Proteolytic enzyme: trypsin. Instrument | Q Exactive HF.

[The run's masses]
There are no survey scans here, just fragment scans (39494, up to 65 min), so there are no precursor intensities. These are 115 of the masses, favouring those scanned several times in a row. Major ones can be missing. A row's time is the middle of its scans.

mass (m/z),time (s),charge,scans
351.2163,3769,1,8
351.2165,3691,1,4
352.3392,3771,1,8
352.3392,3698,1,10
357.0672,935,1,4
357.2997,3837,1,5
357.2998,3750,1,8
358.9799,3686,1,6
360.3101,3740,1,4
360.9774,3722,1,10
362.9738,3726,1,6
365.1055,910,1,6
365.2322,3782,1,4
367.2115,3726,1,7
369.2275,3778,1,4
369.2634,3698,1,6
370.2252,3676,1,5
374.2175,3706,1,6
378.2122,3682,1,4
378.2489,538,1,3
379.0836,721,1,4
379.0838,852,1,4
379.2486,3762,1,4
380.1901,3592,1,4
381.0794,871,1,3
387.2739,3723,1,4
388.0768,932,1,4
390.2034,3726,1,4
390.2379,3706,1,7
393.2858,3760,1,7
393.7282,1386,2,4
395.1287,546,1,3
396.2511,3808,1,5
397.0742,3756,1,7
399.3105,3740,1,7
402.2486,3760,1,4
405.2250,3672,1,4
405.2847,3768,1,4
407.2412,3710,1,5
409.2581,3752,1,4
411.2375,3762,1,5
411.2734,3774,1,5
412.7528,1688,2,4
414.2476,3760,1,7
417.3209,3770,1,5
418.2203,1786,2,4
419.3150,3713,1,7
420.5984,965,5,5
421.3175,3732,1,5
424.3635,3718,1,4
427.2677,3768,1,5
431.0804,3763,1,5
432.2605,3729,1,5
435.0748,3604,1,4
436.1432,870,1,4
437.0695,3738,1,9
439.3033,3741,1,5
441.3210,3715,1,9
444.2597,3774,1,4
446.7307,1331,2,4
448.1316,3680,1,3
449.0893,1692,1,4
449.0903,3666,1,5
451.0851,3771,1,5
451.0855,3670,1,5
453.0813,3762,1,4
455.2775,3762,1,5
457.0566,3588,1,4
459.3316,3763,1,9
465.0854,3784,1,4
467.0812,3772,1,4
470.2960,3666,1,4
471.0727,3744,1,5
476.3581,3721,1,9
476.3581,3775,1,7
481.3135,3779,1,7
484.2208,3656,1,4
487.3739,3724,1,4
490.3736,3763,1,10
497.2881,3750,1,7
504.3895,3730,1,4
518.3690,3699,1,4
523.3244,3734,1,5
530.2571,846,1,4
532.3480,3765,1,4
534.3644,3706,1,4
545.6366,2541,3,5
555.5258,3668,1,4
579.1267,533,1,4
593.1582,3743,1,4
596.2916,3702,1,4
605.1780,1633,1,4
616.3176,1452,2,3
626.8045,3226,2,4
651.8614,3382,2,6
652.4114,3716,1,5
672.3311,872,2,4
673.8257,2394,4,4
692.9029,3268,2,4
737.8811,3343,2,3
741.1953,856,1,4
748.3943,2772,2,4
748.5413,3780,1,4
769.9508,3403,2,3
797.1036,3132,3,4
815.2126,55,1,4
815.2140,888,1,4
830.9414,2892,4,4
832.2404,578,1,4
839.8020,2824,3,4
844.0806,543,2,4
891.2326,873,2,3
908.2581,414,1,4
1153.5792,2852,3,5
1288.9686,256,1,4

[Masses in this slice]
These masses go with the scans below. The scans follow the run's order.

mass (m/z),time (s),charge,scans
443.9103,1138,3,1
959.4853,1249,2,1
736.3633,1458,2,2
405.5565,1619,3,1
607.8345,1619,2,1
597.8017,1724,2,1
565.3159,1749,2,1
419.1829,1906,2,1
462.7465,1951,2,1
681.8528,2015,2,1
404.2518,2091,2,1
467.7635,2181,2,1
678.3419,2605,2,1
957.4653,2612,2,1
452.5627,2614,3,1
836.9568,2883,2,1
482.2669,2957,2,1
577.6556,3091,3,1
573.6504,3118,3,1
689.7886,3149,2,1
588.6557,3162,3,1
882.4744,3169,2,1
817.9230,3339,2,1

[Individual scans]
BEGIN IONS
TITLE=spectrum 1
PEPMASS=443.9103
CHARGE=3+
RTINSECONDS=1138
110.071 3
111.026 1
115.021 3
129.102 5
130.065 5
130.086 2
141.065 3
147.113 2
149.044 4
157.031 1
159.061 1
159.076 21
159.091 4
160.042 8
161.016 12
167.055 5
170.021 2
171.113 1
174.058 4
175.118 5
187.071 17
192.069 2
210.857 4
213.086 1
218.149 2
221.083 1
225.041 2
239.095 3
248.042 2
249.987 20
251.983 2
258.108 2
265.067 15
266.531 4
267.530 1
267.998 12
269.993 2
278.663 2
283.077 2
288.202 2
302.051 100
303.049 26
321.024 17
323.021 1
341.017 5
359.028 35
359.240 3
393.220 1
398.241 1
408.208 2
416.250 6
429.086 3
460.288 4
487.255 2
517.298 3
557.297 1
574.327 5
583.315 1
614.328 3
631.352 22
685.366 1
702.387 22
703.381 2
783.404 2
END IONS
Ions assigned:
147.113  y1+
218.149  y2+
416.250  y4+
517.298  y5+
703.381  y6+
129.102  b2++
130.086  y1-NH3+
398.241  y4-H2O+
685.366  y6-H2O+
159.091  imm(W)
ID: KKDGPTWTPTAK 0.90
Apparently also in the isolation window: DAAGNTALR/2 at m/z 444.73, with y1+ 175.118, b2+ 187.071, b3+ 258.108, y2+ 288.202, y3+ 359.240, y4+ 460.288, y5+ 574.327, y6+ 631.352, y7+ 702.387

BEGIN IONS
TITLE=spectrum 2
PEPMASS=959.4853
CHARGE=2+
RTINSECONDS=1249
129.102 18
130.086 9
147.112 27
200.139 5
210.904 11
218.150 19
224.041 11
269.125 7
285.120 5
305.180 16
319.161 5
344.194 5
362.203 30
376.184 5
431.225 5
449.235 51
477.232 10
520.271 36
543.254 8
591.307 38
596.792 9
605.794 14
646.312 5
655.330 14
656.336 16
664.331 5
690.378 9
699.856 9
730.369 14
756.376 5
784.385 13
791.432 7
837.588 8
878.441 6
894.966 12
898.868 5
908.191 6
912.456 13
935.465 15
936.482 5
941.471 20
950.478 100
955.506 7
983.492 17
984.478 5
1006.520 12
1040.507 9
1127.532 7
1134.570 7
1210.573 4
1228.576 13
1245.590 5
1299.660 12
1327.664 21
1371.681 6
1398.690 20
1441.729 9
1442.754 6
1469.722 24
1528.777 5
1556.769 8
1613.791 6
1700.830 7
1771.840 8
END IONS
Ions assigned:
147.112  y1+
218.150  y2+
305.180  y3+
362.203  y4+
449.235  y5+
520.271  y6+
591.307  y7+
690.378  y8+
791.432  y9+
878.441  y10+
935.465  y11+
1006.520  y12+
1134.570  y13+
894.966  y18++
543.254  b4+
656.336  b5+
784.385  b6+
912.456  b7+
983.492  b8+
1040.507  b9+
1127.532  b10+
1228.576  b11+
1327.664  b12+
664.331  b12++
1398.690  b13+
699.856  b13++
1469.722  b14+
1556.769  b15+
1613.791  b16+
1700.830  b17+
1771.840  b18+
129.102  y1-H2O+
130.086  y1-NH3+
200.139  y2-H2O+
344.194  y4-H2O+
431.225  y5-H2O+
1245.590  y14-NH3+
269.125  b2-NH3+
1210.573  b11-H2O+
605.794  b11-H2O++
655.330  b12-H2O++
1299.660  a12+
1441.729  a14+
1528.777  a15+
950.478  prec-H2O++
ID: EREQLQQAGSTVAASGSAK 0.99

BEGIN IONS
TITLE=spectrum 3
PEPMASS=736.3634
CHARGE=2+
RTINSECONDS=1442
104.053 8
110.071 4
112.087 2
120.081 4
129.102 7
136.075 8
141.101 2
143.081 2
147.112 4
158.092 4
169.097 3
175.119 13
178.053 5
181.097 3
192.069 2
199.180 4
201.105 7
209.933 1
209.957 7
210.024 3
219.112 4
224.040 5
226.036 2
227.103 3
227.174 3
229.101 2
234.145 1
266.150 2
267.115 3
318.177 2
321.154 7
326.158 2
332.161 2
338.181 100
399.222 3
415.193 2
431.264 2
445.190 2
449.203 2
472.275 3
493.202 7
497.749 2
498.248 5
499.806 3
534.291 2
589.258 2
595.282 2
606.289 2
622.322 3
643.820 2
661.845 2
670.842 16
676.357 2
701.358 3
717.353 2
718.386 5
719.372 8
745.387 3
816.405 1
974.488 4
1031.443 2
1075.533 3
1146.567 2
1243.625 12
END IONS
Ions assigned:
147.112  y1+
318.177  y3+
431.264  y4+
745.387  y7+
816.405  y8+
974.488  y10+
1075.533  y11+
1146.567  y12+
1243.625  y13+
622.322  y13++
670.842  y14++
229.101  b2+
326.158  b3+
498.248  b5+
129.102  y1-H2O+
661.845  y14-H2O++
201.105  a2+
266.150  int PPA
104.053  imm(M)
ID: MPPATGTAGQELGNK 0.99

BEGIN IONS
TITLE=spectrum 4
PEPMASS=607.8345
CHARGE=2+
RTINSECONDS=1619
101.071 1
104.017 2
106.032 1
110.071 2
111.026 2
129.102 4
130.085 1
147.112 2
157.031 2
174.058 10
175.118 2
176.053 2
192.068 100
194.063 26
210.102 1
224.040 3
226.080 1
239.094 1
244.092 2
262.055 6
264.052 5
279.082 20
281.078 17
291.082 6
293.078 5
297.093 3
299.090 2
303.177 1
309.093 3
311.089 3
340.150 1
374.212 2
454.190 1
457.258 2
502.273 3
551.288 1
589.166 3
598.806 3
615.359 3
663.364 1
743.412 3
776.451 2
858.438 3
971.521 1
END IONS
Ions assigned:
147.112  y1+
663.364  y6+
776.451  y7+
457.258  y8++
551.288  y10++
129.102  y1-H2O+
130.085  y1-NH3+
101.071  imm(Q)
110.071  imm(H)
ID: LGMHLQSSTLK 0.90

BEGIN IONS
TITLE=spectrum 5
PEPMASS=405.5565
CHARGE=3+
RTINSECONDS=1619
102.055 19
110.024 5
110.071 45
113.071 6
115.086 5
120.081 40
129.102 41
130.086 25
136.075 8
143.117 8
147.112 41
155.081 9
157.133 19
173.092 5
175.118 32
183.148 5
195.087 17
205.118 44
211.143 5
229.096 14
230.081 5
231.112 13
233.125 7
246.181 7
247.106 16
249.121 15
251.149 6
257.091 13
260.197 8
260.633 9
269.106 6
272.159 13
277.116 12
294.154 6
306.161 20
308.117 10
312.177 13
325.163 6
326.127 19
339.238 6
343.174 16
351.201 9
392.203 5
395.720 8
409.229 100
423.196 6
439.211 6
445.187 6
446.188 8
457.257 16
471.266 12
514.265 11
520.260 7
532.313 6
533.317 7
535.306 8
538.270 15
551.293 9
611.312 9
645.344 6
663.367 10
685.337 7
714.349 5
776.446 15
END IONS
The same neutral mass as scan 4, in a different charge state and at about the same time. The peaks in common include scan 4's y1+, y6+, y7+, y8++ and y10++.
Ions assigned:
147.112  y1+
260.197  y2+
535.306  y5+
663.367  y6+
776.446  y7+
457.257  y8++
551.293  y10++
439.211  b4+
129.102  y1-H2O+
130.086  y1-NH3+
645.344  y6-H2O+
514.265  y9-NH3++
143.117  a2+
326.127  int GMH
110.071  imm(H)
ID: LGMHLQSSTLK 0.99

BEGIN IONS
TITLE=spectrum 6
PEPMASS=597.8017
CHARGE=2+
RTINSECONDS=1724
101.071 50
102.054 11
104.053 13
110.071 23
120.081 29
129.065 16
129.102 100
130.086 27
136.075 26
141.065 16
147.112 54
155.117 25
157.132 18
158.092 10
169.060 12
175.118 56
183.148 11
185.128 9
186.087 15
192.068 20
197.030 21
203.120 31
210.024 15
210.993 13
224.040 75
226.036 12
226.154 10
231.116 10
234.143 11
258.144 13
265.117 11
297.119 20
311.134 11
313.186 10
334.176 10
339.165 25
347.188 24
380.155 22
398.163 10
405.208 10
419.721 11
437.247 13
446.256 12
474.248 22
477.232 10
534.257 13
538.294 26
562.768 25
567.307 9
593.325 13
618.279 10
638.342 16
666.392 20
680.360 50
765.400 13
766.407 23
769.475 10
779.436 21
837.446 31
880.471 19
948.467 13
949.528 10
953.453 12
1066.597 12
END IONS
Ions assigned:
147.112  y1+
347.188  y3+
446.256  y4+
593.325  y5+
680.360  y6+
779.436  y7+
880.471  y8+
129.102  y1-H2O+
130.086  y1-NH3+
258.144  y2-H2O+
169.060  b2-H2O+
297.119  b3-H2O+
398.163  b4-H2O+
102.054  a1+
334.176  int VSF
405.208  int SFVA
101.071  imm(Q)
120.081  imm(F)
ID: EGQTVSFVAEK 0.98

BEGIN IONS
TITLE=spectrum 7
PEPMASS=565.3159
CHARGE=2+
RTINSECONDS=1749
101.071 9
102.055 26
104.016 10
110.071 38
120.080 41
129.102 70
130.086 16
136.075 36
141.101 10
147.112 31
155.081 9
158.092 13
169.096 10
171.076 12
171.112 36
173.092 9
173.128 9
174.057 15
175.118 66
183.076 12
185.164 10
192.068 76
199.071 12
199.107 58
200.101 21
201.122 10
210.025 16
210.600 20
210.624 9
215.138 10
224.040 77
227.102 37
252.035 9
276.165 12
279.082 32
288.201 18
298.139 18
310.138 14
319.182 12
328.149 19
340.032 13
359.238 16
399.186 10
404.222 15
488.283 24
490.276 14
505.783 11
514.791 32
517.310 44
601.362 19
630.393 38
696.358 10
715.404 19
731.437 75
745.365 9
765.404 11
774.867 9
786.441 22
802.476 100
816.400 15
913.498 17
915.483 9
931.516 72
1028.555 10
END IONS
Ions assigned:
175.118  y1+
276.165  y2+
404.222  y3+
517.310  y4+
630.393  y5+
731.437  y6+
802.476  y7+
931.516  y8+
514.791  y9++
199.107  b2+
328.149  b3+
399.186  b4+
158.092  y1-NH3+
913.498  y8-H2O+
505.783  y9-H2O++
310.138  b3-H2O+
171.112  a2+
155.081  int AT-H2O
173.092  int AT
215.138  int TL
227.102  int PE
298.139  int PEA
101.071  imm(Q)
102.055  imm(E)
ID: TPEATLIQTR 0.99

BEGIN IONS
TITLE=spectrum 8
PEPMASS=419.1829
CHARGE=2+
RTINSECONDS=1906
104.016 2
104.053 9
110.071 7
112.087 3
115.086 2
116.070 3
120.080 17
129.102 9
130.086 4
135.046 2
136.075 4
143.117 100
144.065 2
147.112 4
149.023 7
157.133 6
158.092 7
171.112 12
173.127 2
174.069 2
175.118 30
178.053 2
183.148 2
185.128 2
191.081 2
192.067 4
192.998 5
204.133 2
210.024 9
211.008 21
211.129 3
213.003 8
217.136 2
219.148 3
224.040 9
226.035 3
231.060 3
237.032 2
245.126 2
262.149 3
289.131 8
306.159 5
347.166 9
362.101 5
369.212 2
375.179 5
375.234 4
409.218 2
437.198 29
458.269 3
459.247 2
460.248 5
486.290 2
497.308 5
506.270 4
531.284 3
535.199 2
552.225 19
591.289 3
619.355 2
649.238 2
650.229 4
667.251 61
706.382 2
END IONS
Ions assigned:
175.118  y1+
306.159  y2+
437.198  y3+
552.225  y4+
667.251  y5+
171.112  b2+
158.092  y1-NH3+
289.131  y2-NH3+
535.199  y4-NH3+
649.238  y5-H2O+
650.229  y5-NH3+
143.117  a2+
231.060  int DD
362.101  int DDM
104.053  imm(M)
112.087  imm(R-NH3)
ID: GIDDMMR 0.65; alternatively GLDDMMR 0.35

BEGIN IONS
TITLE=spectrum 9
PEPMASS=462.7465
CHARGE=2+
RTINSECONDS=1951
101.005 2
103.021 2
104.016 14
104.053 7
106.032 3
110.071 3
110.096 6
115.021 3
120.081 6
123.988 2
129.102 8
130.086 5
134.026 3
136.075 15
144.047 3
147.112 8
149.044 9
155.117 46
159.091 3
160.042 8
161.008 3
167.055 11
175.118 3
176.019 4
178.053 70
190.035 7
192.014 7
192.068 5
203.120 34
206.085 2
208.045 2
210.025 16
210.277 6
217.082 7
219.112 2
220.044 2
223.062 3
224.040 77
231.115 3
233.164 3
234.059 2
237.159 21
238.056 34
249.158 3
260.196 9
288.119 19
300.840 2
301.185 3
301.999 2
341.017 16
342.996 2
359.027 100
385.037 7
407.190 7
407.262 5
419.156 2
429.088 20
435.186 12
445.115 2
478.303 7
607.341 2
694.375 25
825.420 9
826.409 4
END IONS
Ions assigned:
147.112  y1+
260.196  y2+
407.262  y3+
478.303  y4+
607.341  y5+
694.375  y6+
825.420  y7+
231.115  b2+
129.102  y1-H2O+
130.086  y1-NH3+
203.120  a2+
104.053  imm(M)
120.081  imm(F)
ID: VMSEAFIK 0.99

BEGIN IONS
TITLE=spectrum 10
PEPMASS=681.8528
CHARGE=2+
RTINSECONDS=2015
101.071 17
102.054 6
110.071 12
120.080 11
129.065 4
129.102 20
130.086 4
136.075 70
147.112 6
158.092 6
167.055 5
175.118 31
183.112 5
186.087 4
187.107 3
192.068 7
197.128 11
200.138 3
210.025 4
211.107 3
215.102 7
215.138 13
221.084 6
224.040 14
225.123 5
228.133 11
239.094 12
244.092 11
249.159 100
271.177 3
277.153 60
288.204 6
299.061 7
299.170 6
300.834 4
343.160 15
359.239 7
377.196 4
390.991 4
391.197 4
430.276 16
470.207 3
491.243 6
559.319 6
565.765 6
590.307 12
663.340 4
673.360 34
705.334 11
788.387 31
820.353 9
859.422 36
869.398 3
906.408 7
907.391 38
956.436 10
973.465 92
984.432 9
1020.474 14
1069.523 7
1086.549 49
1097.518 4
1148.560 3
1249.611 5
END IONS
Ions assigned:
175.118  y1+
288.204  y2+
359.239  y3+
430.276  y4+
559.319  y5+
673.360  y6+
788.387  y7+
859.422  y8+
973.465  y9+
1086.549  y10+
1249.611  y11+
277.153  b2+
158.092  y1-NH3+
271.177  y2-NH3+
956.436  y9-NH3+
1069.523  y10-NH3+
249.159  a2+
186.087  int NA
200.138  int IN-CO
228.133  int IN
244.092  int NE
299.170  int INA
391.197  int YIN
102.054  imm(E)
136.075  imm(Y)
ID: LYINADNEAAIR 0.99

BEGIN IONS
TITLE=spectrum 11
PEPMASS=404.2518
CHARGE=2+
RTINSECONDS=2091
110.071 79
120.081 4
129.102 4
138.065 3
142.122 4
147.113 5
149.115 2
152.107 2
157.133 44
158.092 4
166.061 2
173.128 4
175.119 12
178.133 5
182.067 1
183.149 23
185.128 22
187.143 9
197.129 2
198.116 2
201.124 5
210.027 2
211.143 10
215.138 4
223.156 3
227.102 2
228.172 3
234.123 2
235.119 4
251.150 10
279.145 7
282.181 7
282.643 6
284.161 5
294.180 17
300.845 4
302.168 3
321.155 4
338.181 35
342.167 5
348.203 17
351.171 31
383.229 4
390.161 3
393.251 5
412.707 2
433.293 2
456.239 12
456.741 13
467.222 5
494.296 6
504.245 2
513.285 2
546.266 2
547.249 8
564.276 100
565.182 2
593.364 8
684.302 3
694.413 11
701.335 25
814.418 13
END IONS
Ions assigned:
147.113  y1+
294.180  y2+
393.251  y3+
494.296  y4+
593.364  y5+
694.413  y6+
215.138  b2+
129.102  y1-H2O+
197.129  b2-H2O+
187.143  a2+
120.081  imm(F)
ID: ITVTVFK 0.90
Apparently also in the isolation window: LALPLHPEYR/3 at m/z 403.56, with y1+ 175.119, b2+ 185.128, y2+ 338.181, y3+ 467.222, y4+ 564.276, y5+ 701.335, y6+ 814.418

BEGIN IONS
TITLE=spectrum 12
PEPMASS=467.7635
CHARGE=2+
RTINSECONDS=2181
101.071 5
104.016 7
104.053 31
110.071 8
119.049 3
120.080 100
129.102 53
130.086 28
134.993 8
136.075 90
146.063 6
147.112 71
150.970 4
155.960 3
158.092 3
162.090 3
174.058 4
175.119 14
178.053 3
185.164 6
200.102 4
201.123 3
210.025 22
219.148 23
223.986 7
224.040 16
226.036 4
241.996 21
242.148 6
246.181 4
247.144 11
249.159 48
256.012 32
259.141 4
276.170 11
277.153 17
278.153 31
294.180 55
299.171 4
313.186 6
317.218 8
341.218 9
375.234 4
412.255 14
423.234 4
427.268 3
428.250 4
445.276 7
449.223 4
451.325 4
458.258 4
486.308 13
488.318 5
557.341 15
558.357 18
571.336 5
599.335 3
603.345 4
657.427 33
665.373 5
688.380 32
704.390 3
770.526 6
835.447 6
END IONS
Ions assigned:
175.119  y1+
276.170  y2+
486.308  y4+
557.341  y5+
688.380  y6+
835.447  y7+
247.144  b2+
449.223  b4+
158.092  y1-NH3+
259.141  y2-NH3+
219.148  a2+
104.053  imm(M)
120.080  imm(F)
ID: VFMAPLTR 0.99
Apparently also in the isolation window: RPTMLTTDLSLR/3 at m/z 468.59, with y3+ 375.234, y4+ 488.318, b5+ 599.335, y5+ 603.345, y6+ 704.390

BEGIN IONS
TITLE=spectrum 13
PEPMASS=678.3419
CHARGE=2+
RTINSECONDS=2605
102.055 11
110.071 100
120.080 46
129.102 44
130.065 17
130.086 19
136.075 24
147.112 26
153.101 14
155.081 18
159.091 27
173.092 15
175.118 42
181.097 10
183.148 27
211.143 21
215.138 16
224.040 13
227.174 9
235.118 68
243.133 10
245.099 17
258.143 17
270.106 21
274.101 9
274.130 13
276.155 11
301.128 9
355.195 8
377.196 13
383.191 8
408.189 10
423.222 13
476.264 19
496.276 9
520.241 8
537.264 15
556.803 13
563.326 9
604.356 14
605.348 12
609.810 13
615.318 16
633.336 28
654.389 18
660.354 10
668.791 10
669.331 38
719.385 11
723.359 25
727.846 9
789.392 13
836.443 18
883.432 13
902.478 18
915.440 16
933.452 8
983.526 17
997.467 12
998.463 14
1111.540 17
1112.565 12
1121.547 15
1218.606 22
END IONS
Ions assigned:
147.112  y1+
276.155  y2+
423.222  y3+
537.264  y4+
1121.547  y9+
1218.606  y10+
609.810  y10++
235.118  b2+
633.336  b6+
933.452  b8+
129.102  y1-H2O+
130.086  y1-NH3+
258.143  y2-H2O+
520.241  y4-NH3+
274.130  b3-H2O+
615.318  b6-H2O+
915.440  b8-H2O+
669.331  prec-H2O++
155.081  int PG
227.174  int IL
270.106  int PGD
301.128  int WN
383.191  int PGDI
496.276  int PGDIL
102.055  imm(E)
110.071  imm(H)
120.080  imm(F)
159.091  imm(W)
ID: HPGDILWNFEK 0.99
Apparently also in the isolation window: EAPM(ox)MDEVLDYDKVMAR/3 at m/z 676.97, with y1+ 175.118, y3+ 377.196, y4+ 476.264, y5+ 604.356, y6+ 719.385, y8+ 997.467

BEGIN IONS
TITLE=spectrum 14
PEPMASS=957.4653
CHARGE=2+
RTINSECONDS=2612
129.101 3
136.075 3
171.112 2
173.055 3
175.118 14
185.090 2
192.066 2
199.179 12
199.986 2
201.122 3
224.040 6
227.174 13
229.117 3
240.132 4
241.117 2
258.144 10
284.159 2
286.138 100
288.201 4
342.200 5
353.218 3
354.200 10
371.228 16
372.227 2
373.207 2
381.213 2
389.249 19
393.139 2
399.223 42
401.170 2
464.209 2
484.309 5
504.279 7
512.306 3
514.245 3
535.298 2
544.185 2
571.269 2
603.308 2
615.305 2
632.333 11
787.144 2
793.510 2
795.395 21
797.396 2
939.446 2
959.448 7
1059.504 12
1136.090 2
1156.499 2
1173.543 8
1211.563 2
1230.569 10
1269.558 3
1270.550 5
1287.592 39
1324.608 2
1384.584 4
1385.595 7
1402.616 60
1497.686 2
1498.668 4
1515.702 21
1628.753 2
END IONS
Ions assigned:
175.118  y1+
288.201  y2+
389.249  y3+
504.279  y4+
632.333  y5+
795.395  y6+
1059.504  y8+
1173.543  y9+
1230.569  y10+
1287.592  y11+
1402.616  y12+
1515.702  y13+
173.055  b2+
286.138  b3+
399.223  b4+
512.306  b5+
372.227  y3-NH3+
615.305  y5-NH3+
1385.595  y12-NH3+
1497.686  y13-H2O+
1498.668  y13-NH3+
381.213  b4-H2O+
939.446  b10-NH3+
258.144  a3+
371.228  a4+
484.309  a5+
199.179  int IL-CO
201.122  int DI-CO
227.174  int IL
229.117  int DI
342.200  int DIL
136.075  imm(Y)
ID: GDILIDGGNTYYQDTIR 0.99

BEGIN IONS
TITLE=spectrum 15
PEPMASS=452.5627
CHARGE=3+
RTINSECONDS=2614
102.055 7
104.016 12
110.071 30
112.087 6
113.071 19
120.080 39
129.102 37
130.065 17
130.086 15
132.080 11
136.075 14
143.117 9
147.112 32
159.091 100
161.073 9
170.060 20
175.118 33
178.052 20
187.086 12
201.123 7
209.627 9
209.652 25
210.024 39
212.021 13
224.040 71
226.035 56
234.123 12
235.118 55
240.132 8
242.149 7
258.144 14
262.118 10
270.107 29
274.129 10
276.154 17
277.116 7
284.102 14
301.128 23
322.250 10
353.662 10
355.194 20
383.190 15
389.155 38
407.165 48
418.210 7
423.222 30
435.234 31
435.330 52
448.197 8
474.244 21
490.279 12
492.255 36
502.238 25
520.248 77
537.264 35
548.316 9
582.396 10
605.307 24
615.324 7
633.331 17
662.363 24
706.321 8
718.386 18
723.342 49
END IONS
The same neutral mass as scan 13, in a different charge state and at about the same time. Shared peaks include that scan's b2+, b6+, y1+, y2+, y3+ and y4+.
Ions assigned:
147.112  y1+
276.154  y2+
423.222  y3+
537.264  y4+
723.342  y5+
235.118  b2+
407.165  b4+
520.248  b5+
633.331  b6+
129.102  y1-H2O+
130.086  y1-NH3+
258.144  y2-H2O+
706.321  y5-NH3+
353.662  y5-NH3++
274.129  b3-H2O+
389.155  b4-H2O+
502.238  b5-H2O+
615.324  b6-H2O+
492.255  a5+
234.123  int NF-CO
262.118  int NF
270.107  int PGD
277.116  int FE
301.128  int WN
383.190  int PGDI
448.197  int WNF
102.055  imm(E)
110.071  imm(H)
120.080  imm(F)
159.091  imm(W)
ID: HPGDILWNFEK 0.99

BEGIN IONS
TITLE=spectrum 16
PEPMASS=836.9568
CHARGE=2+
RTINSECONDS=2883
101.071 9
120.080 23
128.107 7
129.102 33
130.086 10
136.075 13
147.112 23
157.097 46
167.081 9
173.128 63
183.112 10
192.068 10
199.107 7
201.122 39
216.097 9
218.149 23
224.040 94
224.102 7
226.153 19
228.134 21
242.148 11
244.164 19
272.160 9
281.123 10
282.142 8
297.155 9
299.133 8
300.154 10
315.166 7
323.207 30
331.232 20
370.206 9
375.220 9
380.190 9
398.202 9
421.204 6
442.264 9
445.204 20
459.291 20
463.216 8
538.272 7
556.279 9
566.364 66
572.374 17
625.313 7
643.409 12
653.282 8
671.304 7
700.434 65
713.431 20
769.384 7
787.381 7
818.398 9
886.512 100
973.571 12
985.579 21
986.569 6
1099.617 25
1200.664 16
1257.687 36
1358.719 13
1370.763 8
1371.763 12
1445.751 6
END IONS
Ions assigned:
147.112  y1+
218.149  y2+
331.232  y3+
459.291  y4+
572.374  y5+
643.409  y6+
700.434  y7+
886.512  y8+
985.579  y9+
1099.617  y10+
1200.664  y11+
1257.687  y12+
1445.751  y14+
157.097  b2+
228.134  b3+
315.166  b4+
787.381  b9+
130.086  y1-NH3+
201.122  y2-NH3+
442.264  y4-NH3+
297.155  b4-H2O+
398.202  b5-H2O+
671.304  b8-NH3+
769.384  b9-H2O+
129.102  a2+
216.097  int TN
242.148  int LQ
370.206  int GALQ
101.071  imm(Q)
ID: VGASTGTNVWGALQLAK 0.99

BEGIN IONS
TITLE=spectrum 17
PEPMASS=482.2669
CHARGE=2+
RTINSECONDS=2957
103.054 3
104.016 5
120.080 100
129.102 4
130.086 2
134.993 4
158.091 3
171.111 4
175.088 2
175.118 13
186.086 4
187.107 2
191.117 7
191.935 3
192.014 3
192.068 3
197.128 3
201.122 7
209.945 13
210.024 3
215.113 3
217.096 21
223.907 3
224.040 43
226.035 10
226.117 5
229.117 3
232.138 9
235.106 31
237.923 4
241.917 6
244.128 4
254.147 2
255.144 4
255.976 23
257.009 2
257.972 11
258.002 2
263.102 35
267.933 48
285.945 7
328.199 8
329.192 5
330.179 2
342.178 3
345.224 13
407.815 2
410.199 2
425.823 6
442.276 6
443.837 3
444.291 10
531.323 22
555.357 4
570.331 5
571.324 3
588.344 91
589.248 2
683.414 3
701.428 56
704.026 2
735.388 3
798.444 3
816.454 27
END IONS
Ions assigned:
175.118  y1+
232.138  y2+
345.224  y3+
444.291  y4+
531.323  y5+
588.344  y6+
701.428  y7+
816.454  y8+
263.102  b2+
158.091  y1-NH3+
215.113  y2-NH3+
328.199  y3-NH3+
570.331  y6-H2O+
571.324  y6-NH3+
683.414  y7-H2O+
798.444  y8-H2O+
235.106  a2+
171.111  int LG
187.107  int SV
201.122  int DL-CO
226.117  int GSV-H2O
229.117  int DL
244.128  int GSV
120.080  imm(F)
ID: FDLGSVLGR 0.99

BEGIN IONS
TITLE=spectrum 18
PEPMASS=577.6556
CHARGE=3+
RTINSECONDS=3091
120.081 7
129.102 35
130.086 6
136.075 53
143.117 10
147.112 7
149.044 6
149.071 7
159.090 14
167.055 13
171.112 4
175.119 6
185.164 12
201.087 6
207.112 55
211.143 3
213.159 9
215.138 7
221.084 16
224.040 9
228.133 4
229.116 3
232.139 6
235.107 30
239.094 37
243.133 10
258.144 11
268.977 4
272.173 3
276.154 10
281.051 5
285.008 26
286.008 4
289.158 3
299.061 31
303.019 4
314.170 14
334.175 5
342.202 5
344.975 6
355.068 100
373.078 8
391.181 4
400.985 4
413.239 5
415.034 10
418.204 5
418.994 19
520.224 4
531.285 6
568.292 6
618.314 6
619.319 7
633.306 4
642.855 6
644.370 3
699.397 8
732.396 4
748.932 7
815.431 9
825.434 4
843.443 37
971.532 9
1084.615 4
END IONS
Ions assigned:
147.112  y1+
276.154  y2+
391.181  y3+
520.224  y4+
633.306  y5+
843.443  y7+
971.532  y8+
1084.615  y9+
642.855  y11++
699.397  y12++
748.932  y13++
235.107  b2+
334.175  b3+
129.102  y1-H2O+
130.086  y1-NH3+
258.144  y2-H2O+
825.434  y7-H2O+
207.112  a2+
314.170  int LEA
342.202  int VLE
413.239  int VLEA
568.292  int PLLED
136.075  imm(Y)
ID: AYVLEALKPLLEDEK 0.99

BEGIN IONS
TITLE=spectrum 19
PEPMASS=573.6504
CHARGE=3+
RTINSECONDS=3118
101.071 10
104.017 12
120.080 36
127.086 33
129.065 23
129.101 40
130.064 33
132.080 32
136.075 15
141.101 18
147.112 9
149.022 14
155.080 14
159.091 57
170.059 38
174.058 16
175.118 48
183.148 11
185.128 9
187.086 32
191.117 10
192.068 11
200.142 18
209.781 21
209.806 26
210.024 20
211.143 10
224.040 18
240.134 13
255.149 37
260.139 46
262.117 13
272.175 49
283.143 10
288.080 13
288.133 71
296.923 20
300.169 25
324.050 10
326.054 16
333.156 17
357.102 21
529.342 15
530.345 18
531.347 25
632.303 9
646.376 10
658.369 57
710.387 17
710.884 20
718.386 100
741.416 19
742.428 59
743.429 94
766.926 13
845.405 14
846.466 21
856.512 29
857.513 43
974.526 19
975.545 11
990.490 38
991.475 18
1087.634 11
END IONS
Ions assigned:
175.118  y1+
718.386  y6+
846.466  y7+
974.526  y8+
1087.634  y9+
710.387  y12++
766.926  y13++
300.169  b2+
272.175  a2+
333.156  int AFN
101.071  imm(Q)
120.080  imm(F)
159.091  imm(W)
710.884  y12++ M+1
ID: WLAFNLQKPLFADR 0.90

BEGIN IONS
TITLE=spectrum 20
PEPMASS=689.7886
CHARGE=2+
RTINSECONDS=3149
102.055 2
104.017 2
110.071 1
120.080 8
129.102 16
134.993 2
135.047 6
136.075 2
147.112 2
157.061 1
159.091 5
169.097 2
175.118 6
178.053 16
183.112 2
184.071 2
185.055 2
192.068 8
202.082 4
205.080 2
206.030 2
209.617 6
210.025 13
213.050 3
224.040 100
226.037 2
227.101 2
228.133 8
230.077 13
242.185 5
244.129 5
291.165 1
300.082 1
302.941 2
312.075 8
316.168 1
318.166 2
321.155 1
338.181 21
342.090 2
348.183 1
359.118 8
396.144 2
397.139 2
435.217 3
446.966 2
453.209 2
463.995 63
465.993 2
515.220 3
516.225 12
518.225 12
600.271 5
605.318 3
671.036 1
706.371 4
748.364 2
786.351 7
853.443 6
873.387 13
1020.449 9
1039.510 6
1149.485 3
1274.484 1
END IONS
Ions assigned:
175.118  y1+
338.181  y2+
453.209  y3+
600.271  y4+
786.351  y5+
873.387  y6+
1020.449  y7+
1149.485  y8+
230.077  b2+
359.118  b3+
321.155  y2-NH3+
213.050  b2-NH3+
342.090  b3-NH3+
202.082  a2+
102.055  imm(E)
120.080  imm(F)
136.075  imm(Y)
159.091  imm(W)
ID: NDEFSWFDYR 0.99
Apparently also in the isolation window: GAVLWFTGLSGSGK/2 at m/z 690.37, with y1+ 147.112, b3+ 228.133, y3+ 291.165, y5+ 435.217, y8+ 706.371, y9+ 853.443, y10+ 1039.510

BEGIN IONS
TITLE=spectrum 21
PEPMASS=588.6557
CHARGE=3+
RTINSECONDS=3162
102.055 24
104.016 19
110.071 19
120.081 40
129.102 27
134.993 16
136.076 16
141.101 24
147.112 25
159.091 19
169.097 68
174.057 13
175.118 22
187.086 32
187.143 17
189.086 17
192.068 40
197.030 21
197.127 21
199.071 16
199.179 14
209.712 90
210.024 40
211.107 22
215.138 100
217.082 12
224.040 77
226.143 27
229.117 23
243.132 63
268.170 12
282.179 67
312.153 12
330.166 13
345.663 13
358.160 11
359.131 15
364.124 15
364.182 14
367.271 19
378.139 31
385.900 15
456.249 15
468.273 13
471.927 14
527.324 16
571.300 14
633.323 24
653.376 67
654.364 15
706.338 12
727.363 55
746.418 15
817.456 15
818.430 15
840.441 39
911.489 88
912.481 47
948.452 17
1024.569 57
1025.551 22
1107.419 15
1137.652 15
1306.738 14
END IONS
Ions assigned:
175.118  y1+
727.363  y6+
364.182  y6++
840.441  y7+
911.489  y8+
456.249  y8++
1024.569  y9+
1137.652  y10+
653.376  y12++
243.132  b2+
330.166  b3+
312.153  b3-H2O+
215.138  a2+
282.179  int PAL
102.055  imm(E)
110.071  imm(H)
ID: LESEPALIALHNMLGR 0.99

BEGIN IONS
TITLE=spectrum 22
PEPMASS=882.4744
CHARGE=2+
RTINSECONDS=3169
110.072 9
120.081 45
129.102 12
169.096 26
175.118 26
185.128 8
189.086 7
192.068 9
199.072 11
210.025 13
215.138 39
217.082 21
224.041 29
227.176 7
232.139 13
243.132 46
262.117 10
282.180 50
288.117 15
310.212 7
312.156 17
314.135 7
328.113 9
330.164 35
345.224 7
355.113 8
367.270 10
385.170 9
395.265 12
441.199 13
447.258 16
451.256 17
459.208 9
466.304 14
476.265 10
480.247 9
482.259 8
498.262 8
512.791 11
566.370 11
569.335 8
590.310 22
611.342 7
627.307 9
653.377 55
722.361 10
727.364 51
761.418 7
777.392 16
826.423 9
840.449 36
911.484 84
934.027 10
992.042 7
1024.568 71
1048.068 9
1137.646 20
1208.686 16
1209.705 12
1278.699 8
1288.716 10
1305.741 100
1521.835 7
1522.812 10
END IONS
Same neutral mass as scan 21, at another charge and at about the same time. Shared peaks include that scan's b3+, y1+, y6+, y7+, y8+, y9+, y10+ and y12++.
Ions assigned:
175.118  y1+
232.139  y2+
345.224  y3+
476.265  y4+
590.310  y5+
727.364  y6+
840.449  y7+
911.484  y8+
1024.568  y9+
512.791  y9++
1137.646  y10+
569.335  y10++
1208.686  y11+
1305.741  y12+
653.377  y12++
1521.835  y14+
761.418  y14++
243.132  b2+
330.164  b3+
459.208  b4+
627.307  b6+
1288.716  y12-NH3+
312.156  b3-H2O+
441.199  b4-H2O+
722.361  b7-H2O+
215.138  a2+
169.096  int PA
185.128  int AL
189.086  int ES-CO
199.072  int ES-H2O
217.082  int ES
227.176  int LI
282.180  int PAL
314.135  int SEP
385.170  int SEPA
395.265  int PALI
466.304  int PALIA
110.072  imm(H)
ID: LESEPALIALHNMLGR 0.99

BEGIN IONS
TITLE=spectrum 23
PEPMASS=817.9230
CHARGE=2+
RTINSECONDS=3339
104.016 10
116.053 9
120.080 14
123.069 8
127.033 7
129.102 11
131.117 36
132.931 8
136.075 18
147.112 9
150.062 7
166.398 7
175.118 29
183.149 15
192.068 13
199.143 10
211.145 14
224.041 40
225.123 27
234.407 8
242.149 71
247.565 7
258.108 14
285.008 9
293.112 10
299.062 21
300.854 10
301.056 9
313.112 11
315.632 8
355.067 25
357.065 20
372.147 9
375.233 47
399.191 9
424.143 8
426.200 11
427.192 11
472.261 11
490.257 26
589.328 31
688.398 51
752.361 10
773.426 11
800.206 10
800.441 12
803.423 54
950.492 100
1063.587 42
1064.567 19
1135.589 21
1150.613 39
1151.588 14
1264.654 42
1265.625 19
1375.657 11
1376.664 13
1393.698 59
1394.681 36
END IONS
Ions assigned:
175.118  y1+
375.233  y3+
490.257  y4+
589.328  y5+
688.398  y6+
803.423  y7+
950.492  y8+
1063.587  y9+
1150.613  y10+
1264.654  y11+
1393.698  y12+
242.149  b2+
1376.664  y12-NH3+
752.361  y13-H2O++
225.123  b2-NH3+
199.143  int VV
258.108  int QE
372.147  int QEN
120.080  imm(F)
ID: LQENSLFDVVDSIR 0.99

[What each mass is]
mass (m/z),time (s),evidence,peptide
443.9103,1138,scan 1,KKDGPTWTPTAK
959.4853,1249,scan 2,EREQLQQAGSTVAASGSAK
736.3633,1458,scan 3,MPPATGTAGQELGNK
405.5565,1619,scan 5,LGMHLQSSTLK
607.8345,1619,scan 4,LGMHLQSSTLK
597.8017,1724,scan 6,EGQTVSFVAEK
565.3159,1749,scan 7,TPEATLIQTR
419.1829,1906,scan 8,GIDDMMR (I or L uncertain)
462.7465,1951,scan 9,VMSEAFIK
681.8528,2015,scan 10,LYINADNEAAIR
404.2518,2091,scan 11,ITVTVFK
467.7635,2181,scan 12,VFMAPLTR
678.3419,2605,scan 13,HPGDILWNFEK
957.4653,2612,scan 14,GDILIDGGNTYYQDTIR
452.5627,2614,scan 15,HPGDILWNFEK
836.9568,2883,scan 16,VGASTGTNVWGALQLAK
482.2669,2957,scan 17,FDLGSVLGR
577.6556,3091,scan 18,AYVLEALKPLLEDEK
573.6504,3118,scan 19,WLAFNLQKPLFADR
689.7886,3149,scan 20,NDEFSWFDYR
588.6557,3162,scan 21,LESEPALIALHNMLGR
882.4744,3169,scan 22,LESEPALIALHNMLGR
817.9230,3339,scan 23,LQENSLFDVVDSIR